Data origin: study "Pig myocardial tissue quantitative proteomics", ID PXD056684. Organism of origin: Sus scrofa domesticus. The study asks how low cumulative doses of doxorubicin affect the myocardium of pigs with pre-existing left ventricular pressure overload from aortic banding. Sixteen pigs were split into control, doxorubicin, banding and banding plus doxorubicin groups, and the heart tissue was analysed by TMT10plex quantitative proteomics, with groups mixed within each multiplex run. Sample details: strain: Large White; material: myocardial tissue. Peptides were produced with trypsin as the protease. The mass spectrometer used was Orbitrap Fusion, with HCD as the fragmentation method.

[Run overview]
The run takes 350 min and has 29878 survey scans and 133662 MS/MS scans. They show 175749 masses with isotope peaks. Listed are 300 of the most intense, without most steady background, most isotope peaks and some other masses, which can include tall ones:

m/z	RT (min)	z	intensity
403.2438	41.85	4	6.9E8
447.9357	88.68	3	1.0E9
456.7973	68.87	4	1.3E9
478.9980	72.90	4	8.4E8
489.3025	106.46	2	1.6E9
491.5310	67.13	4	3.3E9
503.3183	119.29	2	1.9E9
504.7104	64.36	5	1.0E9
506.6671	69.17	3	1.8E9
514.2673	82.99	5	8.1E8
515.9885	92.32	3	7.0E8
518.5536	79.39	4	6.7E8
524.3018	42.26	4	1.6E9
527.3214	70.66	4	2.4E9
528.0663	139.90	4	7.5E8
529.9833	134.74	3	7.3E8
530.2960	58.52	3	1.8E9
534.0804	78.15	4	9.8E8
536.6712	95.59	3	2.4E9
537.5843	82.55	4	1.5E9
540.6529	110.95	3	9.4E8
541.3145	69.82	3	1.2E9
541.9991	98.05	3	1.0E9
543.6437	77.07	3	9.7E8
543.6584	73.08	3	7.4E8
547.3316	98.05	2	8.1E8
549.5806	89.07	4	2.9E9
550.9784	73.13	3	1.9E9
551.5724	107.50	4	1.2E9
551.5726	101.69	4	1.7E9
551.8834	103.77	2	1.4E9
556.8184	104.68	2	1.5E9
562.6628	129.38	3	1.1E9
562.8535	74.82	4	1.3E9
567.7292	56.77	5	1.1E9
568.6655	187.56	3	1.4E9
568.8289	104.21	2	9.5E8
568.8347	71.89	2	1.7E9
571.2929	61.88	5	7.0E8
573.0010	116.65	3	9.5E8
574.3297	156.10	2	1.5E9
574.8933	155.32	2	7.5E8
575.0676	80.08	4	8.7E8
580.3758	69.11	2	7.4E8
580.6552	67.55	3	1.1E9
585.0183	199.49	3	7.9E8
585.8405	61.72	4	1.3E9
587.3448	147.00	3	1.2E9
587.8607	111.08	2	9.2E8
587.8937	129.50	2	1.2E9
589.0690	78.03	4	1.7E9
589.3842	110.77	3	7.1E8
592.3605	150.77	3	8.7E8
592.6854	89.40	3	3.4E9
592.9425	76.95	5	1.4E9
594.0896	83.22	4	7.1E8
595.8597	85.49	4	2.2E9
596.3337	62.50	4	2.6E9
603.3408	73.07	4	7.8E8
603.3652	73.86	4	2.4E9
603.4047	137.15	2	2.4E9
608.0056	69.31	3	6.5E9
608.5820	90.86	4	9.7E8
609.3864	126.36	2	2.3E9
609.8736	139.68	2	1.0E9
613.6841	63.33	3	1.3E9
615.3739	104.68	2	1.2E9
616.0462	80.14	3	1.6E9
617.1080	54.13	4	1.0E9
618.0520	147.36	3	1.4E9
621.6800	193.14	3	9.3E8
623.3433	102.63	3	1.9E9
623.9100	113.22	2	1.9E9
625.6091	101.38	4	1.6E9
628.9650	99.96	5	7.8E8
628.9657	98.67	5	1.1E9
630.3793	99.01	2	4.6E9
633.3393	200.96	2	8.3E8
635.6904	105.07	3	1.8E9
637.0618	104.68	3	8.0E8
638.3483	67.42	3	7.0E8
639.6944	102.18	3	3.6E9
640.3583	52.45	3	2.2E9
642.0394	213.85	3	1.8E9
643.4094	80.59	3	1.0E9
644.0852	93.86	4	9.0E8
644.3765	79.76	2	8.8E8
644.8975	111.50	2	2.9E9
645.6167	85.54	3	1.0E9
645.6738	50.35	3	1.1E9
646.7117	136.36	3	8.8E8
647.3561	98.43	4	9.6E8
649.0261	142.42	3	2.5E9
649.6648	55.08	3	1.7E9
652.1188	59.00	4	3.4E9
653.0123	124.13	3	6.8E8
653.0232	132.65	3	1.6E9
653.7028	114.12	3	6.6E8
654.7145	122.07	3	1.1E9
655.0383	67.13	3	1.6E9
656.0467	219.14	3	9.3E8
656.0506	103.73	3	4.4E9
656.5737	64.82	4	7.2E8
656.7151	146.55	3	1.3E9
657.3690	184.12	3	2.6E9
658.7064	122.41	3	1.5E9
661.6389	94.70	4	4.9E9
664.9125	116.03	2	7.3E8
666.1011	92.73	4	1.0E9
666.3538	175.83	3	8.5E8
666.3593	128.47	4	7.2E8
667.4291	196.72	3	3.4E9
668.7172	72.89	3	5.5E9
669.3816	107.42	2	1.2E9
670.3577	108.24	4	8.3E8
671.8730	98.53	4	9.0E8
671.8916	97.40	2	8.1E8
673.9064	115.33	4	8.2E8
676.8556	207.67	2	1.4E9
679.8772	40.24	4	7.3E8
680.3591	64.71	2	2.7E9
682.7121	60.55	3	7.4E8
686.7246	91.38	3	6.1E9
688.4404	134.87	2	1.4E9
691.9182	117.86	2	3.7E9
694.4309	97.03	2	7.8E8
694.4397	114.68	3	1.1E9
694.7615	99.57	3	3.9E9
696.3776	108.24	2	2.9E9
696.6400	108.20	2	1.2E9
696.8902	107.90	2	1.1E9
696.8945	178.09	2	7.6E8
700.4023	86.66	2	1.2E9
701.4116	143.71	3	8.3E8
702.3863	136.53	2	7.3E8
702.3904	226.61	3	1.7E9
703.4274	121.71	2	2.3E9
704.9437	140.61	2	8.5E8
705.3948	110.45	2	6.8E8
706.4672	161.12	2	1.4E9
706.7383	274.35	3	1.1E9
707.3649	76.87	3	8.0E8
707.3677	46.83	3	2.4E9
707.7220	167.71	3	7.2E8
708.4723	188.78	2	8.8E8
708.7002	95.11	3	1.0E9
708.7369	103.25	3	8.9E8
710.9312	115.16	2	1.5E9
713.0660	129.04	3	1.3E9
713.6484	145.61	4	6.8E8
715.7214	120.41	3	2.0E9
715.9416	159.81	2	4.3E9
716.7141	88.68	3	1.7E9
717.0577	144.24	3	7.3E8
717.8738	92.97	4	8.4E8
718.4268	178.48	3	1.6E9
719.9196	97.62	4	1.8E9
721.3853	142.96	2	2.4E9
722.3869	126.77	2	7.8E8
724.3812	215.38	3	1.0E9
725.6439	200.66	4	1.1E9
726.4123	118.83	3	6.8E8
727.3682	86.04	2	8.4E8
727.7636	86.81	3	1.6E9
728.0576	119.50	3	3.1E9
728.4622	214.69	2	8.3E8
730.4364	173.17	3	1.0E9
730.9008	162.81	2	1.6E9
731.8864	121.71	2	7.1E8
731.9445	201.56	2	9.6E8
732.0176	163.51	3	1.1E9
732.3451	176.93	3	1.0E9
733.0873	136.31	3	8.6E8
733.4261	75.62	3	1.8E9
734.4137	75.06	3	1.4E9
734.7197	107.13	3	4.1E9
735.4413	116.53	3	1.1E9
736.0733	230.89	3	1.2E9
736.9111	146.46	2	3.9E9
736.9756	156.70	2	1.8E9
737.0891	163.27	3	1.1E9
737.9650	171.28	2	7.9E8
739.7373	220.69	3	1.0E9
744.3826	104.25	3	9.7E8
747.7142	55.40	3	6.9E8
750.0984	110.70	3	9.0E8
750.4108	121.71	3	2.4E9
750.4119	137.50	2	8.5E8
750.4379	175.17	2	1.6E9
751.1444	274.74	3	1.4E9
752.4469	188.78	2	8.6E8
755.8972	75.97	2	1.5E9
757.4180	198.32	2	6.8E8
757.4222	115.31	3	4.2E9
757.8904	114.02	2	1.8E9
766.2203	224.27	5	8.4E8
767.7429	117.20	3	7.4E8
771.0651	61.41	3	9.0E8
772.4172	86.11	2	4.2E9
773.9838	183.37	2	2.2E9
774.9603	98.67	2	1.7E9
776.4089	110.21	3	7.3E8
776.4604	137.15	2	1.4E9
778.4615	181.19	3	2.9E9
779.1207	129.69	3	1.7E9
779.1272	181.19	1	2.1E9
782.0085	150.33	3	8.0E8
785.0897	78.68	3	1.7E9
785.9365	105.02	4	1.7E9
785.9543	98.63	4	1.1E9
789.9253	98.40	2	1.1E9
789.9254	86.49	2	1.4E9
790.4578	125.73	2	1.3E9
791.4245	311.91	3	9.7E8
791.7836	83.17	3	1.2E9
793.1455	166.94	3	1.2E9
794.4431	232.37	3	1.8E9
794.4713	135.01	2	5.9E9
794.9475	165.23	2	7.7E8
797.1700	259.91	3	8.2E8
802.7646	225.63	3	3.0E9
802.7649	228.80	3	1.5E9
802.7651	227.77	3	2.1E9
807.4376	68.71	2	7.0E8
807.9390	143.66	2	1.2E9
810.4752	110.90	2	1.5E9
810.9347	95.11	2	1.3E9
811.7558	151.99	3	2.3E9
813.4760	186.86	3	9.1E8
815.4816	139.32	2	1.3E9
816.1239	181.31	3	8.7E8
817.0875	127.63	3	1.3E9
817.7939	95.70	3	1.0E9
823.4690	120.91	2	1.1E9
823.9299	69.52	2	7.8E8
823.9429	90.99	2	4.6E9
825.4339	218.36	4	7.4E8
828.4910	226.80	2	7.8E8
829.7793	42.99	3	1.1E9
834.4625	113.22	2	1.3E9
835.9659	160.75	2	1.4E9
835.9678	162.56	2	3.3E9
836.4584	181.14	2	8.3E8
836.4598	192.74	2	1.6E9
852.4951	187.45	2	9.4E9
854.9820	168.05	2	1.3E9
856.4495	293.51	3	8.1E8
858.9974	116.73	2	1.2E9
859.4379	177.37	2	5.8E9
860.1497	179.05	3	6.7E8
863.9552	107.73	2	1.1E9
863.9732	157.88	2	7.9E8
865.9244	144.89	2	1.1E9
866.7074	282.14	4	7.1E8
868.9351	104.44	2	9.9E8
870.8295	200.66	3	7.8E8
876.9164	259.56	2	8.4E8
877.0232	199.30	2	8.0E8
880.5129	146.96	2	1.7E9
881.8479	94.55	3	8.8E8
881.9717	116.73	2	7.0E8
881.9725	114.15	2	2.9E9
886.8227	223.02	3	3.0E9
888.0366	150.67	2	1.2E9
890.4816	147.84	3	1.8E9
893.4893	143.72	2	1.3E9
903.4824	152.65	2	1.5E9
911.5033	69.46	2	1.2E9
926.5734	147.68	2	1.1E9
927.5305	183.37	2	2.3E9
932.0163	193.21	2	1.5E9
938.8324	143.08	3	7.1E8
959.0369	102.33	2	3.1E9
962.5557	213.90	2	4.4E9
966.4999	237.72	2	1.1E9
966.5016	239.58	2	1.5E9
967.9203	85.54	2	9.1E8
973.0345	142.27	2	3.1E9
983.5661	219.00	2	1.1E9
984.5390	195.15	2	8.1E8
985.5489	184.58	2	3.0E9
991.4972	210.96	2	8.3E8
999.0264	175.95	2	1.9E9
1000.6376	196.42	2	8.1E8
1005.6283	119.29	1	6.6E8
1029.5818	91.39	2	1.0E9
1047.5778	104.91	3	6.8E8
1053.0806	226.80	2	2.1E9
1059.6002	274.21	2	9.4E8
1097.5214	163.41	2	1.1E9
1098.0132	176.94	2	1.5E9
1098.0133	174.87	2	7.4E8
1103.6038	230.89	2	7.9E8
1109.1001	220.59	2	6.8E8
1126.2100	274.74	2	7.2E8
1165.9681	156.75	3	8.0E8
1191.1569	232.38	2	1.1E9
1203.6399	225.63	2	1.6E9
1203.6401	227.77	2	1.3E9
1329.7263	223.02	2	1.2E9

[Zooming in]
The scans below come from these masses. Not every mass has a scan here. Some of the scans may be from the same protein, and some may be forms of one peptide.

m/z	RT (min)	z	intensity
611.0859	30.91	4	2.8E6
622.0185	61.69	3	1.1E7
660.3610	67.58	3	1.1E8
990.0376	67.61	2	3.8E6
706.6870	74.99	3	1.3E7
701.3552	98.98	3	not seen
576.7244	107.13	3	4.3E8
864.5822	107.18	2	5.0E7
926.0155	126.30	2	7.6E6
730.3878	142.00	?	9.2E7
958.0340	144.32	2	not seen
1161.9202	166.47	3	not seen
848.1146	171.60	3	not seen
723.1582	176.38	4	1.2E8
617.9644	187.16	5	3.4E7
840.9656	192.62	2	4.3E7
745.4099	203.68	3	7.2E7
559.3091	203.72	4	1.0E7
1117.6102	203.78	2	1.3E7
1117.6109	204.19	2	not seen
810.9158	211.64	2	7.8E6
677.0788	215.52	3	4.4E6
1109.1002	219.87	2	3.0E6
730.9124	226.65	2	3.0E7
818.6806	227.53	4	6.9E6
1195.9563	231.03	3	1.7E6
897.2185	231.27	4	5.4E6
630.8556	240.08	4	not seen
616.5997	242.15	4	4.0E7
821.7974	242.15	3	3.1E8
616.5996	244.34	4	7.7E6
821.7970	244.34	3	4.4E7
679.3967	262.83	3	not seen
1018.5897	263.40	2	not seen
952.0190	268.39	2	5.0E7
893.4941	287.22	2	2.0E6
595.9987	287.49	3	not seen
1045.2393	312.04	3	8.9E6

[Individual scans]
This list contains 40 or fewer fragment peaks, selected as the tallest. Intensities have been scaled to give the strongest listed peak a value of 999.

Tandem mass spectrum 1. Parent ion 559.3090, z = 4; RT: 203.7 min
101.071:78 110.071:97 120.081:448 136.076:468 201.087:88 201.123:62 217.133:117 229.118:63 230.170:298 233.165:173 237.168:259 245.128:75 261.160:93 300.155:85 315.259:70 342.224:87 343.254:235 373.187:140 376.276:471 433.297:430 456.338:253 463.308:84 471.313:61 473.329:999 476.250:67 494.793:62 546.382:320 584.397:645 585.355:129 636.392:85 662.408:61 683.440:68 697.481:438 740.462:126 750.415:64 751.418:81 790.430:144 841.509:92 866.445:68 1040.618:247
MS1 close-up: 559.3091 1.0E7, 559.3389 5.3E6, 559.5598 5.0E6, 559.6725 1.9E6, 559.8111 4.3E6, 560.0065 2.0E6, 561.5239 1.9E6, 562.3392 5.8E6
Peptide: FLSQPFQVAEVFTGHLGK(tmt) 99%
From: ATP synthase subunit beta (ATP5F1B, K7GLT8)
Fragment ions:
101.071 → imm(Q)
110.071 → imm(H)
120.081 → imm(F)
230.170 → whole tag
233.165 → a2+
261.160 → b2+
300.155 → internal VAE
342.224 → y4++
373.187 → internal QPF
376.276 → y1+
433.297 → y2+
476.250 → b4+
494.793 → y7++
546.382 → y3+
683.440 → y4+
740.462 → y5+
841.509 → y6+

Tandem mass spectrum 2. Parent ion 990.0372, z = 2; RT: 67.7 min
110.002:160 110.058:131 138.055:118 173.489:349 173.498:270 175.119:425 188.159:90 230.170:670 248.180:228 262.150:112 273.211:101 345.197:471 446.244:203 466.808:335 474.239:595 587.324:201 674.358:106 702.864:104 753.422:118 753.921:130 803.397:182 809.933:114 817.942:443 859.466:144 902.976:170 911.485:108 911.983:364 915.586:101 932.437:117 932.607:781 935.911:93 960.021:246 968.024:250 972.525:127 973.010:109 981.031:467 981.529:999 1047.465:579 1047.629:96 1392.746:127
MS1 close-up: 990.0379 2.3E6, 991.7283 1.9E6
Peptide: (tmt)-DELSEEDK(tmt)LTVSR 99%
From: ATP synthase subunit beta (ATP5F1B, K7GLT8)
Fragment ions:
175.119 → y1+
230.170 → whole tag
262.150 → y2+
345.197 → b1+
446.244 → a2+
466.808 → y6++
474.239 → b2+
587.324 → b3+
674.358 → b4+
702.864 → b8++
753.422 → y11++
753.921 → y11++ iso1
803.397 → b5+
809.933 → b10++
817.942 → y12++
859.466 → b11++
902.976 → b12++
915.586 → y6-NH3+
932.437 → b6+
932.607 → y6+
981.031 → p-H2O++
981.529 → p-NH3++
1047.465 → b7+
1047.629 → y7+
1392.746 → y10+

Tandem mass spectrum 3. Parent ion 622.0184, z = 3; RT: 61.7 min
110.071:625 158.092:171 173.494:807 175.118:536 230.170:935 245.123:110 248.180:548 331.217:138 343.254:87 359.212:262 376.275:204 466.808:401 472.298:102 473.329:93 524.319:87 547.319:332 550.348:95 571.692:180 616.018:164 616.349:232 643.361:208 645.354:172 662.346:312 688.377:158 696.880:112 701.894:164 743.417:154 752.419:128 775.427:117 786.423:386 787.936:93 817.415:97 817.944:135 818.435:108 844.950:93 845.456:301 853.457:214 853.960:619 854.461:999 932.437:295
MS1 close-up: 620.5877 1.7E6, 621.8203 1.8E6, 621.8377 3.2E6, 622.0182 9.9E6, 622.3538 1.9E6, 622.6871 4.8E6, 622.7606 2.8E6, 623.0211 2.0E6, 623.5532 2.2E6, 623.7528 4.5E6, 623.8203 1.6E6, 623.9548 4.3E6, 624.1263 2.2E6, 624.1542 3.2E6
Relative to scan 2, the neutral mass is about 115.03 Da lighter. The peaks in common include that scan's y1+ and y6++. Moved by the same mass: that scan's b2+ to 359.212 (b1+ here), b3+ to 472.298 (b2+ here), b5+ to 688.377 (b4+ here), b6+ to 817.415 (b5+ here), b7+ to 932.437 (b6+ here).
Peptide: (tmt)-ELSEEDK(tmt)LTVSR 99%
From: ATP synthase subunit beta (ATP5F1B, K7GLT8)
Fragment ions:
158.092 → y1-NH3+
175.118 → y1+
230.170 → whole tag
245.123 → y2-NH3+
331.217 → a1+
359.212 → b1+
466.808 → y6++
472.298 → b2+
524.319 → y7++
616.018 → p-H2O+++
616.349 → p-NH3+++
645.354 → b7++
688.377 → b4+
696.880 → y10++
701.894 → b8++
743.417 → b9-H2O++
752.419 → b9++
817.415 → b5+
932.437 → b6+

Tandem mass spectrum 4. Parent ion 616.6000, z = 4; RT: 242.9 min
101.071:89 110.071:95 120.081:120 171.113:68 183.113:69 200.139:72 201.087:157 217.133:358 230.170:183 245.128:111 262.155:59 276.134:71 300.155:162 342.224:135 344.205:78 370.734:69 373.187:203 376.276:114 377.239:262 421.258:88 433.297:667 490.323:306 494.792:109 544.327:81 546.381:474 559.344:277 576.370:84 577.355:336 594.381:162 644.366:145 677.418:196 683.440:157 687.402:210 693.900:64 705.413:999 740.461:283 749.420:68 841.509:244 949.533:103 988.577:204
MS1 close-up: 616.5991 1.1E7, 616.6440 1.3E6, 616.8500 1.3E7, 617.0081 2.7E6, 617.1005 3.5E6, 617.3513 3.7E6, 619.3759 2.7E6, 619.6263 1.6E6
Compared with scan 1, the neutral mass is about 229.16 Da heavier. The peaks in common include scan 1's y1+, y2+, y3+, y4+, y4++, y5+, y6+ and y7++. Shifted by that mass: scan 1's b2+ to 490.323, b4+ to 705.413.
Peptide: (tmt)-FLSQPFQVAEVFTGHLGK(tmt) 99%
From: ATP synthase subunit beta (ATP5F1B, K7GLT8)
Fragment ions:
101.071 → imm(Q)
110.071 → imm(H)
120.081 → imm(F)
171.113 → internal VA
201.087 → internal AE
217.133 → internal PF-CO
230.170 → whole tag
245.128 → internal PF
276.134 → internal FQ
300.155 → internal VAE
342.224 → y4++
370.734 → y5++
373.187 → internal QPF
376.276 → y1+
377.239 → b1+
421.258 → y6++
433.297 → y2+
490.323 → b2+
494.792 → y7++
544.327 → y8++
546.381 → y3+
559.344 → b3-H2O+
577.355 → b3+
644.366 → y10++
677.418 → a4+
683.440 → y4+
687.402 → b4-H2O+
693.900 → y11++
705.413 → b4+
740.461 → y5+
749.420 → y12-NH3++
841.509 → y6+
949.533 → b6+
988.577 → y7+

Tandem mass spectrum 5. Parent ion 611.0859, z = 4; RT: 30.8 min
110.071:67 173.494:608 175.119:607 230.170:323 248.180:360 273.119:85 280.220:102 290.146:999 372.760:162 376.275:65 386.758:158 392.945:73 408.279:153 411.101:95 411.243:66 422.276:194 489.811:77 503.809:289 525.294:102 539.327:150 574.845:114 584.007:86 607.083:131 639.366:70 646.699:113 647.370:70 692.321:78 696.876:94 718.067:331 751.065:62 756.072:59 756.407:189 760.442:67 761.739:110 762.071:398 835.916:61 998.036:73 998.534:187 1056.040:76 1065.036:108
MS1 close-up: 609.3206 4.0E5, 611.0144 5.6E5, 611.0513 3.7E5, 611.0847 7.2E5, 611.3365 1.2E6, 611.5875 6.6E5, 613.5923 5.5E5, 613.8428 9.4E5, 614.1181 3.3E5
Peptide: (tmt)-K(tmt)GQAYAAEDK(tmt)TSVDDR 99%
From: Popeye domain-containing protein 1 (POPDC1, B8Q0B2)
Fragment ions:
175.119 → y1+
230.170 → whole tag
273.119 → y2-NH3+
290.146 → y2+
386.758 → b3++
422.276 → b4++
503.809 → b5++
525.294 → y7++
539.327 → b6++
574.845 → b7++
584.007 → b10+++
639.366 → b8++
646.699 → b12+++
692.321 → y6+
696.876 → b9++
718.067 → b14+++
756.407 → b15+++

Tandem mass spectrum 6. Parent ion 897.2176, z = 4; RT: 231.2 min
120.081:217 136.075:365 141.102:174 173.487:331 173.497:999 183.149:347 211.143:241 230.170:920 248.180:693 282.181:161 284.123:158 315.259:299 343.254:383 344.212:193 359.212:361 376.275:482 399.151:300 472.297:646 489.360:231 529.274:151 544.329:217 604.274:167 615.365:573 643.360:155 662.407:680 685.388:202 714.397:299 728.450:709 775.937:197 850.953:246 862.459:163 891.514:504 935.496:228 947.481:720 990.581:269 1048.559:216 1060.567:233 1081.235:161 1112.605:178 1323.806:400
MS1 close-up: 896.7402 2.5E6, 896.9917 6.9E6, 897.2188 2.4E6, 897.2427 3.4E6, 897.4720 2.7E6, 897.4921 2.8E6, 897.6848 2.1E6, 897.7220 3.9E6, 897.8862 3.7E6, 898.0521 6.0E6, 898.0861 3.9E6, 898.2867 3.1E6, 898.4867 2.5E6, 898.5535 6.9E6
Peptide: (tmt)-SVQAIYVPADDLTDPAPATTFAHLDATTVLSR 90%
From: ATP synthase subunit beta (ATP5F1B, K7GLT8)
Fragment ions:
120.081 → imm(F)
136.075 → imm(Y)
230.170 → whole tag
284.123 → internal PAD
399.151 → internal PADD
544.329 → b3+
615.365 → b4+
728.450 → b5+
850.953 → y16++
862.459 → y8+
891.514 → b6+
990.581 → b7+
1112.605 → y10+

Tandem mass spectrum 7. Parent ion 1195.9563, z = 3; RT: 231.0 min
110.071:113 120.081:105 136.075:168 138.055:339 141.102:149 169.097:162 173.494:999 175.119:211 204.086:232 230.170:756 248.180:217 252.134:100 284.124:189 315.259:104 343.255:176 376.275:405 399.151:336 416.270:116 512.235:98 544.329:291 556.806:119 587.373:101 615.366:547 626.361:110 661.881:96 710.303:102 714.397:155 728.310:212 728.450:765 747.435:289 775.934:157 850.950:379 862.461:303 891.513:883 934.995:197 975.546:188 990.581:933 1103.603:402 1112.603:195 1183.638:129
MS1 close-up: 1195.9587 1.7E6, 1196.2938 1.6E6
Same neutral mass as scan 6, in a different charge state and at about the same time. Recurring here: scan 6's b3+, b4+, b5+, b6+, b7+, y8+, y10+ and y16++.
Peptide: (tmt)-SVQAIYVPADDLTDPAPATTFAHLDATTVLSR 90%
From: ATP synthase subunit beta (ATP5F1B, K7GLT8)
Fragment ions:
110.071 → imm(H)
120.081 → imm(F)
136.075 → imm(Y)
141.102 → internal PA-CO
169.097 → internal PA
175.119 → y1+
230.170 → whole tag
284.124 → internal PAD
399.151 → internal PADD
416.270 → b2+
512.235 → internal PADDL
544.329 → b3+
556.806 → y10++
587.373 → a4+
615.366 → b4+
728.450 → b5+
747.435 → y7+
850.950 → y16++
862.461 → y8+
891.513 → b6+
934.995 → y18++
975.546 → y9+
990.581 → b7+
1112.603 → y10+
1183.638 → y11+

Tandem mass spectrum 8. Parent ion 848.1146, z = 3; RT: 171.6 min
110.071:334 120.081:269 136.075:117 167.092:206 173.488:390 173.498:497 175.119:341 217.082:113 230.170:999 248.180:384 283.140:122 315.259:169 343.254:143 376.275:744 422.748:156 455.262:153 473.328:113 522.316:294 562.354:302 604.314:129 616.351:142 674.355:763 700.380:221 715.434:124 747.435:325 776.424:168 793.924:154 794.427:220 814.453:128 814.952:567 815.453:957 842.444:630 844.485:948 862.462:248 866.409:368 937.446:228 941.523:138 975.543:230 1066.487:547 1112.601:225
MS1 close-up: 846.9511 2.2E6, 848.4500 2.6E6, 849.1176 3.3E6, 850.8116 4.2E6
Against scan 7, this peptide measures about 1043.53 Da lighter. The peaks in common include scan 7's y1+, y7+, y8+, y9+ and y10+.
Peptide: (tmt)-DLTDPAPATTFAHLDATTVLSR 90%
From: ATP synthase subunit beta (ATP5F1B, K7GLT8)
Fragment ions:
110.071 → imm(H)
120.081 → imm(F)
175.119 → y1+
230.170 → whole tag
674.355 → b4+
747.435 → y7+
814.453 → a6+
842.444 → b6+
862.462 → y8+
975.543 → y9+
1112.601 → y10+

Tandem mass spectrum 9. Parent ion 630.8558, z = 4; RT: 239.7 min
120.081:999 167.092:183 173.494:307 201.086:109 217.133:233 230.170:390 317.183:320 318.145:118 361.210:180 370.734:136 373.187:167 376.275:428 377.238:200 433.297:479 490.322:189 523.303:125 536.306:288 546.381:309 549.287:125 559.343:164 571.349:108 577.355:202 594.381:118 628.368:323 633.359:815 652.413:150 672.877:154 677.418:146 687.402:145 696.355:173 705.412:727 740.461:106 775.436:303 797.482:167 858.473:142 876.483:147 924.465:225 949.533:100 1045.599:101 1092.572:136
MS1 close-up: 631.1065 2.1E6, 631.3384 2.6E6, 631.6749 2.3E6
Against scan 4, this peptide measures about 57.02 Da heavier. The peaks in common include that scan's b1+, b2+, b3+, b4+, b6+, y1+, y2+ and y3+. Shifted by that mass, divided by the ion's charge: scan 4's y4+ to 740.461, y4++ to 370.734, y5+ to 797.482, y7+ to 1045.599, y7++ to 523.303.
Peptide: (tmt)-FLSQPFQVAEVFTGH(cam)LGK(tmt) 90%
From: ATP synthase subunit beta (ATP5F1B, K7GLT8)
Fragment ions:
120.081 → imm(F)
201.086 → internal AE
230.170 → whole tag
370.734 → y4++
373.187 → internal QPF
376.275 → y1+
377.238 → b1+
433.297 → y2+
490.322 → b2+
523.303 → y7++
546.381 → y3+
559.343 → b3-H2O+
577.355 → b3+
672.877 → y10++
677.418 → a4+
687.402 → b4-H2O+
705.412 → b4+
740.461 → y4+
797.482 → y5+
949.533 → b6+
1045.599 → y7+

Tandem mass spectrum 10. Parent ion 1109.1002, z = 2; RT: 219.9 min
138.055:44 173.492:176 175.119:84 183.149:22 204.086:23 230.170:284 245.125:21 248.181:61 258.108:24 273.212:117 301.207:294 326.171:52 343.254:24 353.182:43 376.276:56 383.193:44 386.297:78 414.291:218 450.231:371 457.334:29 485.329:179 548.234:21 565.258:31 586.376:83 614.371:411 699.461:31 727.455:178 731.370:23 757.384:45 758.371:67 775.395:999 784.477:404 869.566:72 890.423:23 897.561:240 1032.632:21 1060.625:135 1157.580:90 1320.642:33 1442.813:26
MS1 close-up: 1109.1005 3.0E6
Peptide: (tmt)-AIAELGIYPAVDPLDSTSR 99%
From: ATP synthase subunit beta (ATP5F1B, K7GLT8)
Fragment ions:
175.119 → y1+
230.170 → whole tag
245.125 → y2-NH3+
273.212 → a1+
301.207 → b1+
326.171 → internal DPL
383.193 → internal PAVD
386.297 → a2+
414.291 → b2+
450.231 → y4+
457.334 → a3+
485.329 → b3+
548.234 → y5-NH3+
565.258 → y5+
586.376 → a4+
614.371 → b4+
699.461 → a5+
727.455 → b5+
757.384 → y7-H2O+
758.371 → y7-NH3+
775.395 → y7+
784.477 → b6+
869.566 → a7+
890.423 → y8+
897.561 → b7+
1032.632 → a8+
1060.625 → b8+
1157.580 → y11+
1320.642 → y12+
1442.813 → b12+

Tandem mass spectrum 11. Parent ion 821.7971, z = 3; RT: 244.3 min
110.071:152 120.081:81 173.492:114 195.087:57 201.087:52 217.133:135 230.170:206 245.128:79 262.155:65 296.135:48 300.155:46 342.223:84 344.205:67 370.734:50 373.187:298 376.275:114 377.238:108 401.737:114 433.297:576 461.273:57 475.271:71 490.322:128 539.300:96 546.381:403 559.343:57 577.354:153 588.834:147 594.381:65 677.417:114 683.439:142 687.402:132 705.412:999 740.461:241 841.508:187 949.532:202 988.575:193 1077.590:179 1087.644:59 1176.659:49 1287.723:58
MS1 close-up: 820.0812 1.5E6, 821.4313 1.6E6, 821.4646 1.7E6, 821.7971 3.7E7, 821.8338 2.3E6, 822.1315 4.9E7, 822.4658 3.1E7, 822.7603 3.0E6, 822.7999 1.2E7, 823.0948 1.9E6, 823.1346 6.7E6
Same neutral mass as scan 4, in a different charge state. Shared peaks include scan 4's y2+, y3+, y4+, y4++, y5+, y5++, y6+ and y7+.
Peptide: (tmt)-FLSQPFQVAEVFTGHLGK(tmt) 99%
From: ATP synthase subunit beta (ATP5F1B, K7GLT8)
Fragment ions:
110.071 → imm(H)
120.081 → imm(F)
195.087 → internal GH
201.087 → internal AE
217.133 → internal PF-CO
230.170 → whole tag
245.128 → internal PF
296.135 → internal TGH
300.155 → internal VAE
342.223 → y4++
370.734 → y5++
373.187 → internal QPF
376.275 → y1+
377.238 → b1+
433.297 → y2+
490.322 → b2+
546.381 → y3+
559.343 → b3-H2O+
577.354 → b3+
677.417 → a4+
683.439 → y4+
687.402 → b4-H2O+
705.412 → b4+
740.461 → y5+
841.508 → y6+
949.532 → b6+
988.575 → y7+
1077.590 → b7+
1087.644 → y8+
1176.659 → b8+
1287.723 → y10+

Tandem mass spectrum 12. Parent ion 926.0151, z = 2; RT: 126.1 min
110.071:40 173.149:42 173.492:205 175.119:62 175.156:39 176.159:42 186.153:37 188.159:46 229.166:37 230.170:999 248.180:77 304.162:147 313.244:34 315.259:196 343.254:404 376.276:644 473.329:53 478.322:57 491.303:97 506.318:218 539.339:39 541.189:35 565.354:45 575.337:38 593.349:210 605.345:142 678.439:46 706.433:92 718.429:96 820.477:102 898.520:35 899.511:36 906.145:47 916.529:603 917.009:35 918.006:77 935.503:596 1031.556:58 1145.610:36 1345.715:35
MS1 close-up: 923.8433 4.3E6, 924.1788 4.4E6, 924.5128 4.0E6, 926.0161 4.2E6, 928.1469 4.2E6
Peptide: (tmt)-LYSLNDPTLNDK(tmt) 99%
From: Popeye domain-containing protein 1 (POPDC1, B8Q0B2)
Fragment ions:
230.170 → whole tag
315.259 → a1+
343.254 → b1+
376.276 → y1+
478.322 → a2+
491.303 → y2+
506.318 → b2+
565.354 → a3+
575.337 → b3-H2O+
593.349 → b3+
605.345 → y3+
678.439 → a4+
706.433 → b4+
718.429 → y4+
820.477 → b5+
898.520 → y6-H2O+
899.511 → y6-NH3+
916.529 → y6+
917.009 → p-H2O++
935.503 → b6+
1031.556 → y7+
1145.610 → y8+
1345.715 → y10+

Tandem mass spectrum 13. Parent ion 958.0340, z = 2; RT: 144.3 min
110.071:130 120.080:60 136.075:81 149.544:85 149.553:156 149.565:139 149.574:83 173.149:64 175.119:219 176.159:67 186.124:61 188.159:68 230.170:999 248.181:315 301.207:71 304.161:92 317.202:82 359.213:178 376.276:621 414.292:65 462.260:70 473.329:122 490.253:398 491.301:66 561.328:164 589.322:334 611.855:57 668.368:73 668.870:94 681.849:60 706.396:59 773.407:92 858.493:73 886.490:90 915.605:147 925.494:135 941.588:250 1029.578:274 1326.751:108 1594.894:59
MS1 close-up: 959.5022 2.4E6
Peptide: (tmt)-EMVPSIPQEALDK(tmt) 99%
From: von Willebrand factor A domain-containing protein 8 (A0A8D1C6P2)
Fragment ions:
230.170 → whole tag
359.213 → b1+
376.276 → y1+
462.260 → a2+
490.253 → b2+
491.301 → y2+
561.328 → a3+
589.322 → b3+
668.368 → b4-H2O+
773.407 → b5+
858.493 → a6+
886.490 → b6+
1029.578 → y7+
1326.751 → y10+

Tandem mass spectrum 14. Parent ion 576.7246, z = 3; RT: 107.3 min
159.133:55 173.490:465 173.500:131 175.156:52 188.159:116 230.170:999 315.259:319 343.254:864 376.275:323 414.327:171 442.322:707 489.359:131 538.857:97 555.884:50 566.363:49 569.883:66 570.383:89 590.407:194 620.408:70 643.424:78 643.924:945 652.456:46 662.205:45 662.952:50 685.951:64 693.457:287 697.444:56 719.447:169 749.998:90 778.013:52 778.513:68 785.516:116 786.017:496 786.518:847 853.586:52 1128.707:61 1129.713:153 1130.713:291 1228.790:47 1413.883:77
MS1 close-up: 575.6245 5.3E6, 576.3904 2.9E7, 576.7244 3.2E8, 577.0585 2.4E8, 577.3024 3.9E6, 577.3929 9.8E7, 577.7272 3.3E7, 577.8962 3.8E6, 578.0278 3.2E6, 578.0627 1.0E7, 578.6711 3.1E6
Peptide: (tmt)-LVPLK(tmt)ETIK(tmt) 99%
From: ATP synthase subunit beta (ATP5F1B, K7GLT8)
Fragment ions:
230.170 → whole tag
315.259 → a1+
343.254 → b1+
376.275 → y1+
414.327 → a2+
442.322 → b2+
489.359 → y2+
538.857 → y5++
569.883 → b6++
570.383 → b6++ iso1
590.407 → y3+
620.408 → b7++
643.924 → y7++
652.456 → b4+
693.457 → y8++
697.444 → internal PLK(tmt)E
719.447 → y4+

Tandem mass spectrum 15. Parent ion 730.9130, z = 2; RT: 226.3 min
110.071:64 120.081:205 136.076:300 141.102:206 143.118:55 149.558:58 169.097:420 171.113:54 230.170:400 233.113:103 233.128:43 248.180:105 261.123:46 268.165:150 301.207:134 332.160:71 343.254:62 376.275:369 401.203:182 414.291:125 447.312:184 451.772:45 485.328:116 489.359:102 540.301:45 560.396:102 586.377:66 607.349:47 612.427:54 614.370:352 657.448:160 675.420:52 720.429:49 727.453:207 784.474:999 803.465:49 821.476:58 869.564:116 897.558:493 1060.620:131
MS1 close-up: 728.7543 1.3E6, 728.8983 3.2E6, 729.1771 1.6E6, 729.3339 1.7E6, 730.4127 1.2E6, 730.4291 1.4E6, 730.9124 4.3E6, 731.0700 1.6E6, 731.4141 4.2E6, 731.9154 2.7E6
Relative to scan 10, the neutral mass is about 756.37 Da lighter. Shared peaks include scan 10's b1+, b2+, b3+, b4+, b5+, b6+, b7+ and b8+. Shifted by that mass: scan 10's y11+ to 401.203 (y4+ here).
Peptide: (tmt)-AIAELGIYPAVD 99%
From: ATP synthase subunit beta (ATP5F1B, K7GLT8)
Fragment ions:
136.076 → imm(Y)
141.102 → internal PA-CO
143.118 → internal LG-CO
169.097 → internal PA
171.113 → internal LG
230.170 → whole tag
233.113 → y2+
233.128 → internal YP-CO
261.123 → internal YP
268.165 → internal PAV
301.207 → b1+
332.160 → internal YPA
401.203 → y4+
414.291 → b2+
485.328 → b3+
586.377 → a4+
614.370 → b4+
727.453 → b5+
784.474 → b6+
869.564 → a7+
897.558 → b7+
1060.620 → b8+

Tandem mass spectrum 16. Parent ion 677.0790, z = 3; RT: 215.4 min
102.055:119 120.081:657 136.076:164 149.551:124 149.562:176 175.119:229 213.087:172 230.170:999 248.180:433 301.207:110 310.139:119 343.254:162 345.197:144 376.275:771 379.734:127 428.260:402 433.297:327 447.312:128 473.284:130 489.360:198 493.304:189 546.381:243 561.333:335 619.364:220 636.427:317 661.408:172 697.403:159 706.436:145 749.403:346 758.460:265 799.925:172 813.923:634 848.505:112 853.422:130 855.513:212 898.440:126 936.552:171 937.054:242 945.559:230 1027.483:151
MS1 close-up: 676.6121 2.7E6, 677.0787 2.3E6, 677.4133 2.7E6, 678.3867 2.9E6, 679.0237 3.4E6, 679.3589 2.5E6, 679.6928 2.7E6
Peptide: (tmt)-LFEPLRVPPDLFK(tmt) 98%
From: Popeye domain-containing protein 1 (POPDC1, B8Q0B2)
Fragment ions:
102.055 → imm(E)
120.081 → imm(F)
230.170 → whole tag
310.139 → internal PPD
343.254 → b1+
376.275 → y1+
473.284 → y6++
493.304 → b6++
619.364 → b3+
636.427 → y3+
697.403 → b10++
848.505 → y5+
945.559 → y6+

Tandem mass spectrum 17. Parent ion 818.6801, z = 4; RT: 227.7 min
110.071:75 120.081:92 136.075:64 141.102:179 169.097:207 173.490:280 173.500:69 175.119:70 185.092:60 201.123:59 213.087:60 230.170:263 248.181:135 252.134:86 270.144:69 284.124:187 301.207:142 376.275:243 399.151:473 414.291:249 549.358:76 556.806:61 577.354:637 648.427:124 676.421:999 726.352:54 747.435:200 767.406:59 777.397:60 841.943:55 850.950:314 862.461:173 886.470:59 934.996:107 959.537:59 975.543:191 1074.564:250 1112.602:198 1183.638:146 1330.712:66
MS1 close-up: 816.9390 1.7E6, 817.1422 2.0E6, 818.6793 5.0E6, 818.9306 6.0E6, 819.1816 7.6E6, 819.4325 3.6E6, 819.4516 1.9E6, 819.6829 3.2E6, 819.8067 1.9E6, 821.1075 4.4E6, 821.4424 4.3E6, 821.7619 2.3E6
Compared with scan 6, the neutral mass is about 314.15 Da lighter. The peaks in common include that scan's y8+, y10+ and y16++. Moved by the same mass: that scan's b4+ to 301.207 (b1+ here), b5+ to 414.291 (b2+ here), b6+ to 577.354 (b3+ here), b7+ to 676.421 (b4+ here).
Peptide: (tmt)-AIYVPADDLTDPAPATTFAHLDATTVLSR 99%
From: ATP synthase subunit beta (ATP5F1B, K7GLT8)
Fragment ions:
110.071 → imm(H)
120.081 → imm(F)
136.075 → imm(Y)
141.102 → internal PA-CO
169.097 → internal PA
175.119 → y1+
185.092 → internal DP-CO
201.123 → internal TV
213.087 → internal DP
230.170 → whole tag
252.134 → internal PAT-H2O
270.144 → internal PAT
284.124 → internal PAD
301.207 → b1+
399.151 → internal PADD
414.291 → b2+
549.358 → a3+
556.806 → y10++
577.354 → b3+
648.427 → a4+
676.421 → b4+
747.435 → y7+
841.943 → y16-H2O++
850.950 → y16++
862.461 → y8+
886.470 → y17++
934.996 → y18++
959.537 → b7+
975.543 → y9+
1074.564 → b8+
1112.602 → y10+
1183.638 → y11+
1330.712 → y12+

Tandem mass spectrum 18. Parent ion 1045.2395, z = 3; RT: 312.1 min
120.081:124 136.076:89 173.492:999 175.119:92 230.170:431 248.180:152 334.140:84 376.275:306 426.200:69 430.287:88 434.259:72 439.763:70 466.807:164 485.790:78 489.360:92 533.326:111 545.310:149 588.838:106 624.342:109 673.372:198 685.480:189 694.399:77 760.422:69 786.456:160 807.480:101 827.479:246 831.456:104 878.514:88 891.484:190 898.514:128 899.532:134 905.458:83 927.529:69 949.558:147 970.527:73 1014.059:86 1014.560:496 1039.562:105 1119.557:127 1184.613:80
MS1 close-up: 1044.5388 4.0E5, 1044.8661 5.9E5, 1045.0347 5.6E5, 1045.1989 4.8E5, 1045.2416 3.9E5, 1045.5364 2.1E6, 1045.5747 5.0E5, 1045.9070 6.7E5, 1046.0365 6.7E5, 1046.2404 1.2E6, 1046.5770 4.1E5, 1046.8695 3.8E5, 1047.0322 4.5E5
Peptide: (tmt)-SLQDIIAILGMDELSEEDK(tmt)LTVSR 90%
From: ATP synthase subunit beta (ATP5F1B, K7GLT8)
Fragment ions:
175.119 → y1+
230.170 → whole tag
430.287 → b2+
466.807 → y6++
588.838 → y8++
673.372 → b4+
786.456 → b5+
899.532 → b6+
1039.562 → p-NH3+++

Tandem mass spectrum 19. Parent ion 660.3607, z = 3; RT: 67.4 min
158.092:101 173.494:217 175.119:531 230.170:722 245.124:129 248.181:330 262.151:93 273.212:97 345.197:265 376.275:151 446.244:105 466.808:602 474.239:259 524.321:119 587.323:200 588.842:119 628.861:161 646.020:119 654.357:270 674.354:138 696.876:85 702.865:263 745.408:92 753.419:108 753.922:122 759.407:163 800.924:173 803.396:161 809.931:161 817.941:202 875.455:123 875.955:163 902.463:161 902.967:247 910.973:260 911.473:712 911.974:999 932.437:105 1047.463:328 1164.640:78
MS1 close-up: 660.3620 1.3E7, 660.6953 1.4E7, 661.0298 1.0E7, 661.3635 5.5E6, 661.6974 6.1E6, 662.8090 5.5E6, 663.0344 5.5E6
Same neutral mass as scan 2, in a different charge state and at about the same time. Recurring here: scan 2's b7+, b8++, b10++, y1+, y2+, y6++, y11++ and y12++.
Peptide: (tmt)-DELSEEDK(tmt)LTVSR 99%
From: ATP synthase subunit beta (ATP5F1B, K7GLT8)
Fragment ions:
158.092 → y1-NH3+
175.119 → y1+
230.170 → whole tag
245.124 → y2-NH3+
262.151 → y2+
345.197 → b1+
446.244 → a2+
466.808 → y6++
474.239 → b2+
524.321 → y7++
587.323 → b3+
588.842 → y8++
654.357 → p-H2O+++
674.354 → b4+
696.876 → y10++
702.865 → b8++
753.419 → y11++
753.922 → y11++ iso1
759.407 → b9++
800.924 → b10-H2O++
803.396 → b5+
809.931 → b10++
817.941 → y12++
932.437 → b6+
1047.463 → b7+

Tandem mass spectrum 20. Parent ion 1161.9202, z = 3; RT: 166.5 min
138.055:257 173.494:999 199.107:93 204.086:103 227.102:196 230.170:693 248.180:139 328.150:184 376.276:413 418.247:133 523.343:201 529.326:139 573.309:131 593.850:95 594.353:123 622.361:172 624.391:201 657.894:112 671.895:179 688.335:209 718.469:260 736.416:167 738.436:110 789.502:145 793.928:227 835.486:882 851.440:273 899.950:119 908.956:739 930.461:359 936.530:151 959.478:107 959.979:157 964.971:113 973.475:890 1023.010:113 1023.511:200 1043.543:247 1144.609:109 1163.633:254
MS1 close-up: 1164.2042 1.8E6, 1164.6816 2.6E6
Peptide: (tmt)-MK(tmt)PIEEGVEDDDEVFEPETPNTFK(tmt) isolated at M+1 99%
From: Popeye domain-containing protein 1 (POPDC1, B8Q0B2)
Fragment ions:
199.107 → internal TP
227.102 → internal EP
230.170 → whole tag
328.150 → internal PET
376.276 → y1+
418.247 → y5++
523.343 → y2+
529.326 → b5++
573.309 → y8-NH3++
593.850 → b6++
594.353 → b6++ iso1
622.361 → b7++
624.391 → y3+
671.895 → b8++
718.469 → b2+
736.416 → b9++
738.436 → y4+
793.928 → b10++
835.486 → y5+
851.440 → b11++
899.950 → b12-H2O++
908.956 → b12++
936.530 → y6+
964.971 → b13-NH3++
973.475 → b13++
1023.010 → b14++
1023.511 → b14++ iso1
1144.609 → y8-H2O+

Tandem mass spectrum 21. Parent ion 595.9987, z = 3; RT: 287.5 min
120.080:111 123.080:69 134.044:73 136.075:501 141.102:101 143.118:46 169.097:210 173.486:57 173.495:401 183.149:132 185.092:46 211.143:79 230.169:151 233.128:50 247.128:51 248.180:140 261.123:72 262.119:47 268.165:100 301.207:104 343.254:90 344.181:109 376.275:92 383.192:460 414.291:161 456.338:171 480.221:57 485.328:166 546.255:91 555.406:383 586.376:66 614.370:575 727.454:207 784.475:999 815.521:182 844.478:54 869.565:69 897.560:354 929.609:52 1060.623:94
Relative to scan 15, the neutral mass is about 325.16 Da heavier. Shared peaks include scan 15's b1+, b2+, b3+, b4+, b5+, b6+, b7+ and b8+.
Peptide: (tmt)-AIAELGIYPAVDPLD 99%
From: ATP synthase subunit beta (ATP5F1B, K7GLT8)
Fragment ions:
134.044 → y1+
136.075 → imm(Y)
141.102 → internal PA-CO
169.097 → internal PA
183.149 → internal PL-CO
211.143 → internal PL
230.169 → whole tag
233.128 → internal YP-CO
247.128 → y2+
261.123 → internal YP
268.165 → internal PAV
301.207 → b1+
344.181 → y3+
383.192 → internal PAVD
414.291 → b2+
485.328 → b3+
586.376 → a4+
614.370 → b4+
727.454 → b5+
784.475 → b6+
869.565 → a7+
897.560 → b7+
1060.623 → b8+

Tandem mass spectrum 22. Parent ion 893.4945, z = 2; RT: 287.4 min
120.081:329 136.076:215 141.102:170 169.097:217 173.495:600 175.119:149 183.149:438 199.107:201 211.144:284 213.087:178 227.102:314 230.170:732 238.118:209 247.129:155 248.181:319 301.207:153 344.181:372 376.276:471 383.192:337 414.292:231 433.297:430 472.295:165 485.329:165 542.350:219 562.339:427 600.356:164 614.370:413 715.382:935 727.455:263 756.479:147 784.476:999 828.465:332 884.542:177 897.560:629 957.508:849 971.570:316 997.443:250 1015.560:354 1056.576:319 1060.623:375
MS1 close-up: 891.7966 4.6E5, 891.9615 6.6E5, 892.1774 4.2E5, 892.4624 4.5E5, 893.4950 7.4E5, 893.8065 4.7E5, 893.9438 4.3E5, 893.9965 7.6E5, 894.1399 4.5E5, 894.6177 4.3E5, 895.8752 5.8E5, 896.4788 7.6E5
Same neutral mass as scan 21, in a different charge state and at about the same time. The peaks in common include scan 21's b3+, b4+, b5+, b6+, b7+, b8+, y2+ and y3+.
Peptide: (tmt)-AIAELGIYPAVDPLD 99%
From: ATP synthase subunit beta (ATP5F1B, K7GLT8)
Fragment ions:
136.076 → imm(Y)
230.170 → whole tag
247.129 → y2+
301.207 → b1+
344.181 → y3+
383.192 → internal PAVD
414.292 → b2+
485.329 → b3+
614.370 → b4+
727.455 → b5+
756.479 → a6+
784.476 → b6+
897.560 → b7+
1060.623 → b8+

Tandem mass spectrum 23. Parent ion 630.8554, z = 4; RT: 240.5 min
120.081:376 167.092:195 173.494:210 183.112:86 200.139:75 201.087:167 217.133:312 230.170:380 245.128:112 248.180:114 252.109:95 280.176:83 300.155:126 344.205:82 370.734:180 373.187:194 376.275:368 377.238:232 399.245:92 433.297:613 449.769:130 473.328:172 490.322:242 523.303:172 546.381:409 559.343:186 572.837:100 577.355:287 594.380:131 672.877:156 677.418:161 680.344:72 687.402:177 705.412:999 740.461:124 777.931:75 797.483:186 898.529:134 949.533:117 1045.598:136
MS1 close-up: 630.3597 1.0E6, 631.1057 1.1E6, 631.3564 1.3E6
The same precursor as scan 9. Recurring here: scan 9's y2+, y3+, y4+, y4++, y5+, y7+, y7++ and y10++.
Peptide: (tmt)-FLSQPFQVAEVFTGH(cam)LGK(tmt) 90%
From: ATP synthase subunit beta (ATP5F1B, K7GLT8)
Fragment ions:
120.081 → imm(F)
201.087 → internal AE
217.133 → internal PF-CO
230.170 → whole tag
245.128 → internal PF
252.109 → internal GH(cam)
300.155 → internal VAE
370.734 → y4++
373.187 → internal QPF
376.275 → y1+
377.238 → b1+
399.245 → y5++
433.297 → y2+
449.769 → y6++
490.322 → b2+
523.303 → y7++
546.381 → y3+
559.343 → b3-H2O+
572.837 → y8++
577.355 → b3+
672.877 → y10++
677.418 → a4+
687.402 → b4-H2O+
705.412 → b4+
740.461 → y4+
777.931 → y12-NH3++
797.483 → y5+
898.529 → y6+
949.533 → b6+
1045.598 → y7+

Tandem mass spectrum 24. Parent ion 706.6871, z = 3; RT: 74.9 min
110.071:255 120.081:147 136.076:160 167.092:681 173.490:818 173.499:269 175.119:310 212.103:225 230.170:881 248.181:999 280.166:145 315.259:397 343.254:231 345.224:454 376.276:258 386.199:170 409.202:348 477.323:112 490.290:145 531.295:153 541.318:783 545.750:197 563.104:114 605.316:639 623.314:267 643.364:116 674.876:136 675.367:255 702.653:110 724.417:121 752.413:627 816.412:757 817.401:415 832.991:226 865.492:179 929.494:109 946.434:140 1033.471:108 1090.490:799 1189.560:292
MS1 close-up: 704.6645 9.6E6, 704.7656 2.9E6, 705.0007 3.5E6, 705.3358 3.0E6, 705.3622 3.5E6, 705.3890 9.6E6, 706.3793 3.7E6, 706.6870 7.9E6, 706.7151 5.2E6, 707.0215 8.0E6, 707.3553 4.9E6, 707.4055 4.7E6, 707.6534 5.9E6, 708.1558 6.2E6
Peptide: (tmt)-IM(ox)DPNIVGSEH(cam)YDVAR 75%
From: ATP synthase subunit beta (ATP5F1B, K7GLT8), if the peptide is right
Fragment ions:
110.071 → imm(H)
136.076 → imm(Y)
175.119 → y1+
212.103 → internal PN
230.170 → whole tag
315.259 → a1+
343.254 → b1+
345.224 → y3+
409.202 → y6++
490.290 → b2+
541.318 → b3-CH4SO+
545.750 → y9++
605.316 → b3+
623.314 → y5+
752.413 → b5-CH4SO+
816.412 → b5+
817.401 → y6+
929.494 → b6+
946.434 → y7+
1033.471 → y8+
1090.490 → y9+
1189.560 → y10+

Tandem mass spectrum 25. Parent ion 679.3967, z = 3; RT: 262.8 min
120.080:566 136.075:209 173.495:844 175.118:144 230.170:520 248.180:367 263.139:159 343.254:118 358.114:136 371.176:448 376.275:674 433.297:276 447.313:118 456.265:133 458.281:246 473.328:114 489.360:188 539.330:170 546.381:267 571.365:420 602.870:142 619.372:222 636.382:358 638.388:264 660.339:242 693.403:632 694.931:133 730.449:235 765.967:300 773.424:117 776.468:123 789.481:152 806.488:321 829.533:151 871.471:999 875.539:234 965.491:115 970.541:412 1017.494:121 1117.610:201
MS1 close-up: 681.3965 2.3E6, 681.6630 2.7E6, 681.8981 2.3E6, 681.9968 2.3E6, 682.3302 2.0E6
Peptide: (tmt)-DLLGQDVFLIGPPGPLR 98%
From: von Willebrand factor A domain-containing protein 8 (A0A8D1C6P2)
Fragment ions:
120.080 → imm(F)
175.118 → y1+
230.170 → whole tag
458.281 → b2+
539.330 → y5+
571.365 → b3+
636.382 → y6+
693.403 → y7+
806.488 → y8+
871.471 → b6+
970.541 → b7+
1117.610 → b8+

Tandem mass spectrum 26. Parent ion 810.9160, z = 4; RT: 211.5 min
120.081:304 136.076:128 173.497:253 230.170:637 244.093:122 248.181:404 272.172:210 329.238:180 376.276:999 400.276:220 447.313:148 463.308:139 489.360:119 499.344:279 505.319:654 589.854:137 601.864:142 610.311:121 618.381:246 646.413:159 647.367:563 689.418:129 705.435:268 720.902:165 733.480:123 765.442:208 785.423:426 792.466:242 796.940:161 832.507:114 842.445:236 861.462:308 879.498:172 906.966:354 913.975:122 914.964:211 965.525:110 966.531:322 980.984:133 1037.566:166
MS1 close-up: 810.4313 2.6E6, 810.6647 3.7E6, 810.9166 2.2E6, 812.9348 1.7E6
Peptide: (tmt)-LGVFWEPPYATGMGEEGATNVC(cam)GVIK(tmt) 60%
From: von Willebrand factor A domain-containing protein 8 (A0A8D1C6P2), if the peptide is right
Fragment ions:
120.081 → imm(F)
136.076 → imm(Y)
230.170 → whole tag
376.276 → y1+
400.276 → b2+
489.360 → y2+
499.344 → b3+
646.413 → b4+

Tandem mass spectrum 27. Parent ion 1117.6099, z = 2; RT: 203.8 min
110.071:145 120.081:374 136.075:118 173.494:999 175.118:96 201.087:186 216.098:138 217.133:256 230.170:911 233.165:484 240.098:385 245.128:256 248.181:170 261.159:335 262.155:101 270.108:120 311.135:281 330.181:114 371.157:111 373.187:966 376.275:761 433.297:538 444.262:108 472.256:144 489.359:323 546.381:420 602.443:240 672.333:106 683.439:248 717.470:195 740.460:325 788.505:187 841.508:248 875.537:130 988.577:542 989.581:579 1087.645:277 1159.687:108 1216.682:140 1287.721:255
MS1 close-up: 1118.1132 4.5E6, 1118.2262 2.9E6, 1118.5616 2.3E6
Same neutral mass as scan 1, in a different charge state and at about the same time. Shared peaks include scan 1's b2+, y1+, y2+, y3+, y4+, y5+ and y6+.
Peptide: FLSQPFQVAEVFTGHLGK(tmt) 99%
From: ATP synthase subunit beta (ATP5F1B, K7GLT8)
Fragment ions:
110.071 → imm(H)
120.081 → imm(F)
201.087 → internal AE
216.098 → internal SQ
217.133 → internal PF-CO
230.170 → whole tag
233.165 → a2+
245.128 → internal PF
261.159 → b2+
330.181 → b3-H2O+
373.187 → internal QPF
376.275 → y1+
433.297 → y2+
472.256 → internal PFQV
546.381 → y3+
672.333 → internal PFQVAE
683.439 → y4+
740.460 → y5+
841.508 → y6+
988.577 → y7+
989.581 → y7+ iso1
1087.645 → y8+
1216.682 → y9+
1287.721 → y10+

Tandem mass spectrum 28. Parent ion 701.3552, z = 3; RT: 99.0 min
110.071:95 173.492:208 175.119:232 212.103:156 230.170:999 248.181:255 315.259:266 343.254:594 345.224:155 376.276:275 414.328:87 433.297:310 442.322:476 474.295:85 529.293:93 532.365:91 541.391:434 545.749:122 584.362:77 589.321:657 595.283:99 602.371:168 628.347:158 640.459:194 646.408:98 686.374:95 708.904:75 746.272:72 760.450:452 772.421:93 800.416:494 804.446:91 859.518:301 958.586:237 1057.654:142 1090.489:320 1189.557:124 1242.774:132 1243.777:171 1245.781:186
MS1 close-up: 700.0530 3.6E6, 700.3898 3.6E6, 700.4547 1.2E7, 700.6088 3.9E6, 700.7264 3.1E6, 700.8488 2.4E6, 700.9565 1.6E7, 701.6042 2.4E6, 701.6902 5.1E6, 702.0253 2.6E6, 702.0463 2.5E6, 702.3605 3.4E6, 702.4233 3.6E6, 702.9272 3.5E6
Peptide: (tmt)-IMDPNIVGSEH(cam)YDVAR 70%
From: ATP synthase subunit beta (ATP5F1B, K7GLT8), if the peptide is right
Fragment ions:
110.071 → imm(H)
175.119 → y1+
230.170 → whole tag
315.259 → a1+
343.254 → b1+
345.224 → y3+
474.295 → b2+
545.749 → y9++
589.321 → b3+
595.283 → y10++
686.374 → b4+
772.421 → a5+
800.416 → b5+
1090.489 → y9+
1189.557 → y10+

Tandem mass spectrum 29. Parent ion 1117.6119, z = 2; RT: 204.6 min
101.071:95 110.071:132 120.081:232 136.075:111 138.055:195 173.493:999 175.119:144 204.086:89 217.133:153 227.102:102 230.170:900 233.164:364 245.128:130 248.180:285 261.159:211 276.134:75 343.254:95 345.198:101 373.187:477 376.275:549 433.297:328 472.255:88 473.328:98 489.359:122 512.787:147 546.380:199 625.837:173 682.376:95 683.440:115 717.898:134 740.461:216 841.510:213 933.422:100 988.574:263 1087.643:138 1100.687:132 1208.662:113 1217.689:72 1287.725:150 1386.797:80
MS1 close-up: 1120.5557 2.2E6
The same neutral mass as scan 1, at another charge. Shared peaks include scan 1's b2+, y1+, y2+, y3+, y4+, y5+ and y6+.
Peptide: FLSQPFQVAEVFTGHLGK(tmt) 99%
From: ATP synthase subunit beta (ATP5F1B, K7GLT8)
Fragment ions:
101.071 → imm(Q)
110.071 → imm(H)
120.081 → imm(F)
230.170 → whole tag
233.164 → a2+
261.159 → b2+
373.187 → internal QPF
376.275 → y1+
433.297 → y2+
472.255 → internal PFQV
546.380 → y3+
683.440 → y4+
740.461 → y5+
841.510 → y6+
988.574 → y7+
1087.643 → y8+
1287.725 → y10+
1386.797 → y11+

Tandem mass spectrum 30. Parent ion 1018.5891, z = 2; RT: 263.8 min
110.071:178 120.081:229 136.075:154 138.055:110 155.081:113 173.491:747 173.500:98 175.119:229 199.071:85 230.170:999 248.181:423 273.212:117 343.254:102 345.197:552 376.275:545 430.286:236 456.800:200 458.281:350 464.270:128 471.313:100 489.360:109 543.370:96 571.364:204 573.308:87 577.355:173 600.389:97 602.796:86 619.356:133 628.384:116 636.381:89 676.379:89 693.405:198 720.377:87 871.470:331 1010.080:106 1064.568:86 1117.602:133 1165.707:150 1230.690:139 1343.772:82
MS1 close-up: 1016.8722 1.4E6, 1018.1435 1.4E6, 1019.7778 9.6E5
Same neutral mass as scan 25, at another charge. Shared peaks include scan 25's b2+, b3+, b6+, b8+, y1+, y6+ and y7+.
Peptide: (tmt)-DLLGQDVFLIGPPGPLR 99%
From: von Willebrand factor A domain-containing protein 8 (A0A8D1C6P2)
Fragment ions:
120.081 → imm(F)
155.081 → internal GP
175.119 → y1+
230.170 → whole tag
345.197 → b1+
430.286 → a2+
458.281 → b2+
543.370 → a3+
571.364 → b3+
600.389 → a4+
619.356 → y6-NH3+
628.384 → b4+
636.381 → y6+
676.379 → y7-NH3+
693.405 → y7+
871.470 → b6+
1010.080 → p-NH3++
1117.602 → b8+
1165.707 → y11+
1230.690 → b9+
1343.772 → b10+

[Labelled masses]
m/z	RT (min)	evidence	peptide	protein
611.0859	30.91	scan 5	(tmt)-K(tmt)GQAYAAEDK(tmt)TSVDDR	POPDC1
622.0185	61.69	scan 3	(tmt)-ELSEEDK(tmt)LTVSR	ATP5F1B
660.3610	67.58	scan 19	(tmt)-DELSEEDK(tmt)LTVSR	ATP5F1B
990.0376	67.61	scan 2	(tmt)-DELSEEDK(tmt)LTVSR	ATP5F1B
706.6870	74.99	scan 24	(tmt)-IM(ox)DPNIVGSEH(cam)YDVAR (uncertain)	ATP5F1B, if the peptide is right
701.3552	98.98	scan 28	(tmt)-IMDPNIVGSEH(cam)YDVAR (uncertain)	ATP5F1B, if the peptide is right
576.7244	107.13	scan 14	(tmt)-LVPLK(tmt)ETIK(tmt)	ATP5F1B
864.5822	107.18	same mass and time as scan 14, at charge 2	(tmt)-LVPLK(tmt)ETIK(tmt)	ATP5F1B
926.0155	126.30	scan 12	(tmt)-LYSLNDPTLNDK(tmt)	POPDC1
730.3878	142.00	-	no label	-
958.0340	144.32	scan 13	(tmt)-EMVPSIPQEALDK(tmt)	von Willebrand factor A domain-containing protein 8 (A0A8D1C6P2)
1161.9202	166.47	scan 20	(tmt)-MK(tmt)PIEEGVEDDDEVFEPETPNTFK(tmt) isolated at M+1	POPDC1
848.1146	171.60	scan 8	(tmt)-DLTDPAPATTFAHLDATTVLSR	ATP5F1B
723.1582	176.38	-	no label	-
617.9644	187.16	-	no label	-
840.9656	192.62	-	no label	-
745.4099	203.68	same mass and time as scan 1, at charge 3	FLSQPFQVAEVFTGHLGK(tmt)	ATP5F1B
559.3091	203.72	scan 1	FLSQPFQVAEVFTGHLGK(tmt)	ATP5F1B
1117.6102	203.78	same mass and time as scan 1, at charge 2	FLSQPFQVAEVFTGHLGK(tmt)	ATP5F1B
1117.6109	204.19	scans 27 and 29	FLSQPFQVAEVFTGHLGK(tmt)	ATP5F1B
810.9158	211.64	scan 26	(tmt)-LGVFWEPPYATGMGEEGATNVC(cam)GVIK(tmt) (uncertain)	von Willebrand factor A domain-containing protein 8 (A0A8D1C6P2), if the peptide is right
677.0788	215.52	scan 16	(tmt)-LFEPLRVPPDLFK(tmt)	POPDC1
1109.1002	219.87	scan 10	(tmt)-AIAELGIYPAVDPLDSTSR	ATP5F1B
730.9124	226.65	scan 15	(tmt)-AIAELGIYPAVD	ATP5F1B
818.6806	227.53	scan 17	(tmt)-AIYVPADDLTDPAPATTFAHLDATTVLSR	ATP5F1B
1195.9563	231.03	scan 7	(tmt)-SVQAIYVPADDLTDPAPATTFAHLDATTVLSR	ATP5F1B
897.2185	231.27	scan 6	(tmt)-SVQAIYVPADDLTDPAPATTFAHLDATTVLSR	ATP5F1B
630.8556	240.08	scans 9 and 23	(tmt)-FLSQPFQVAEVFTGH(cam)LGK(tmt)	ATP5F1B
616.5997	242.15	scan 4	(tmt)-FLSQPFQVAEVFTGHLGK(tmt)	ATP5F1B
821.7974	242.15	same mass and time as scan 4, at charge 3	(tmt)-FLSQPFQVAEVFTGHLGK(tmt)	ATP5F1B
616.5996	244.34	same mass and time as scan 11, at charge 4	(tmt)-FLSQPFQVAEVFTGHLGK(tmt)	ATP5F1B
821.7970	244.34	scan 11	(tmt)-FLSQPFQVAEVFTGHLGK(tmt)	ATP5F1B
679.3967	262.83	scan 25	(tmt)-DLLGQDVFLIGPPGPLR	von Willebrand factor A domain-containing protein 8 (A0A8D1C6P2)
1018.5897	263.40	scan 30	(tmt)-DLLGQDVFLIGPPGPLR	von Willebrand factor A domain-containing protein 8 (A0A8D1C6P2)
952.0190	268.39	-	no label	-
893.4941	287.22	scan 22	(tmt)-AIAELGIYPAVDPLD	ATP5F1B
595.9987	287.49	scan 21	(tmt)-AIAELGIYPAVDPLD	ATP5F1B
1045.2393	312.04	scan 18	(tmt)-SLQDIIAILGMDELSEEDK(tmt)LTVSR	ATP5F1B

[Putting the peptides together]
- Scans 1, 2, 3, 4, 6, 7, 8, 9, 10, 11, 14, 15, 17, 18, 19, 21, 22, 23, 27 and 29: 11 peptides of ATP synthase subunit beta (ATP5F1B, K7GLT8). These scans cover residues 398-448, 475-498 and 505-531 of its 570 residues. Scans 24 and 28 may belong here too.
- Scans 5, 12, 16 and 20: 4 peptides of Popeye domain-containing protein 1 (POPDC1, B8Q0B2). These scans cover residues 131-143, 157-172, 261-272 and 332-355 of its 360 residues.
- Scans 13, 25 and 30: 2 peptides of von Willebrand factor A domain-containing protein 8 (A0A8D1C6P2). These scans cover residues 100-116 and 622-634 of its 1918 residues. Scan 26 may belong here too.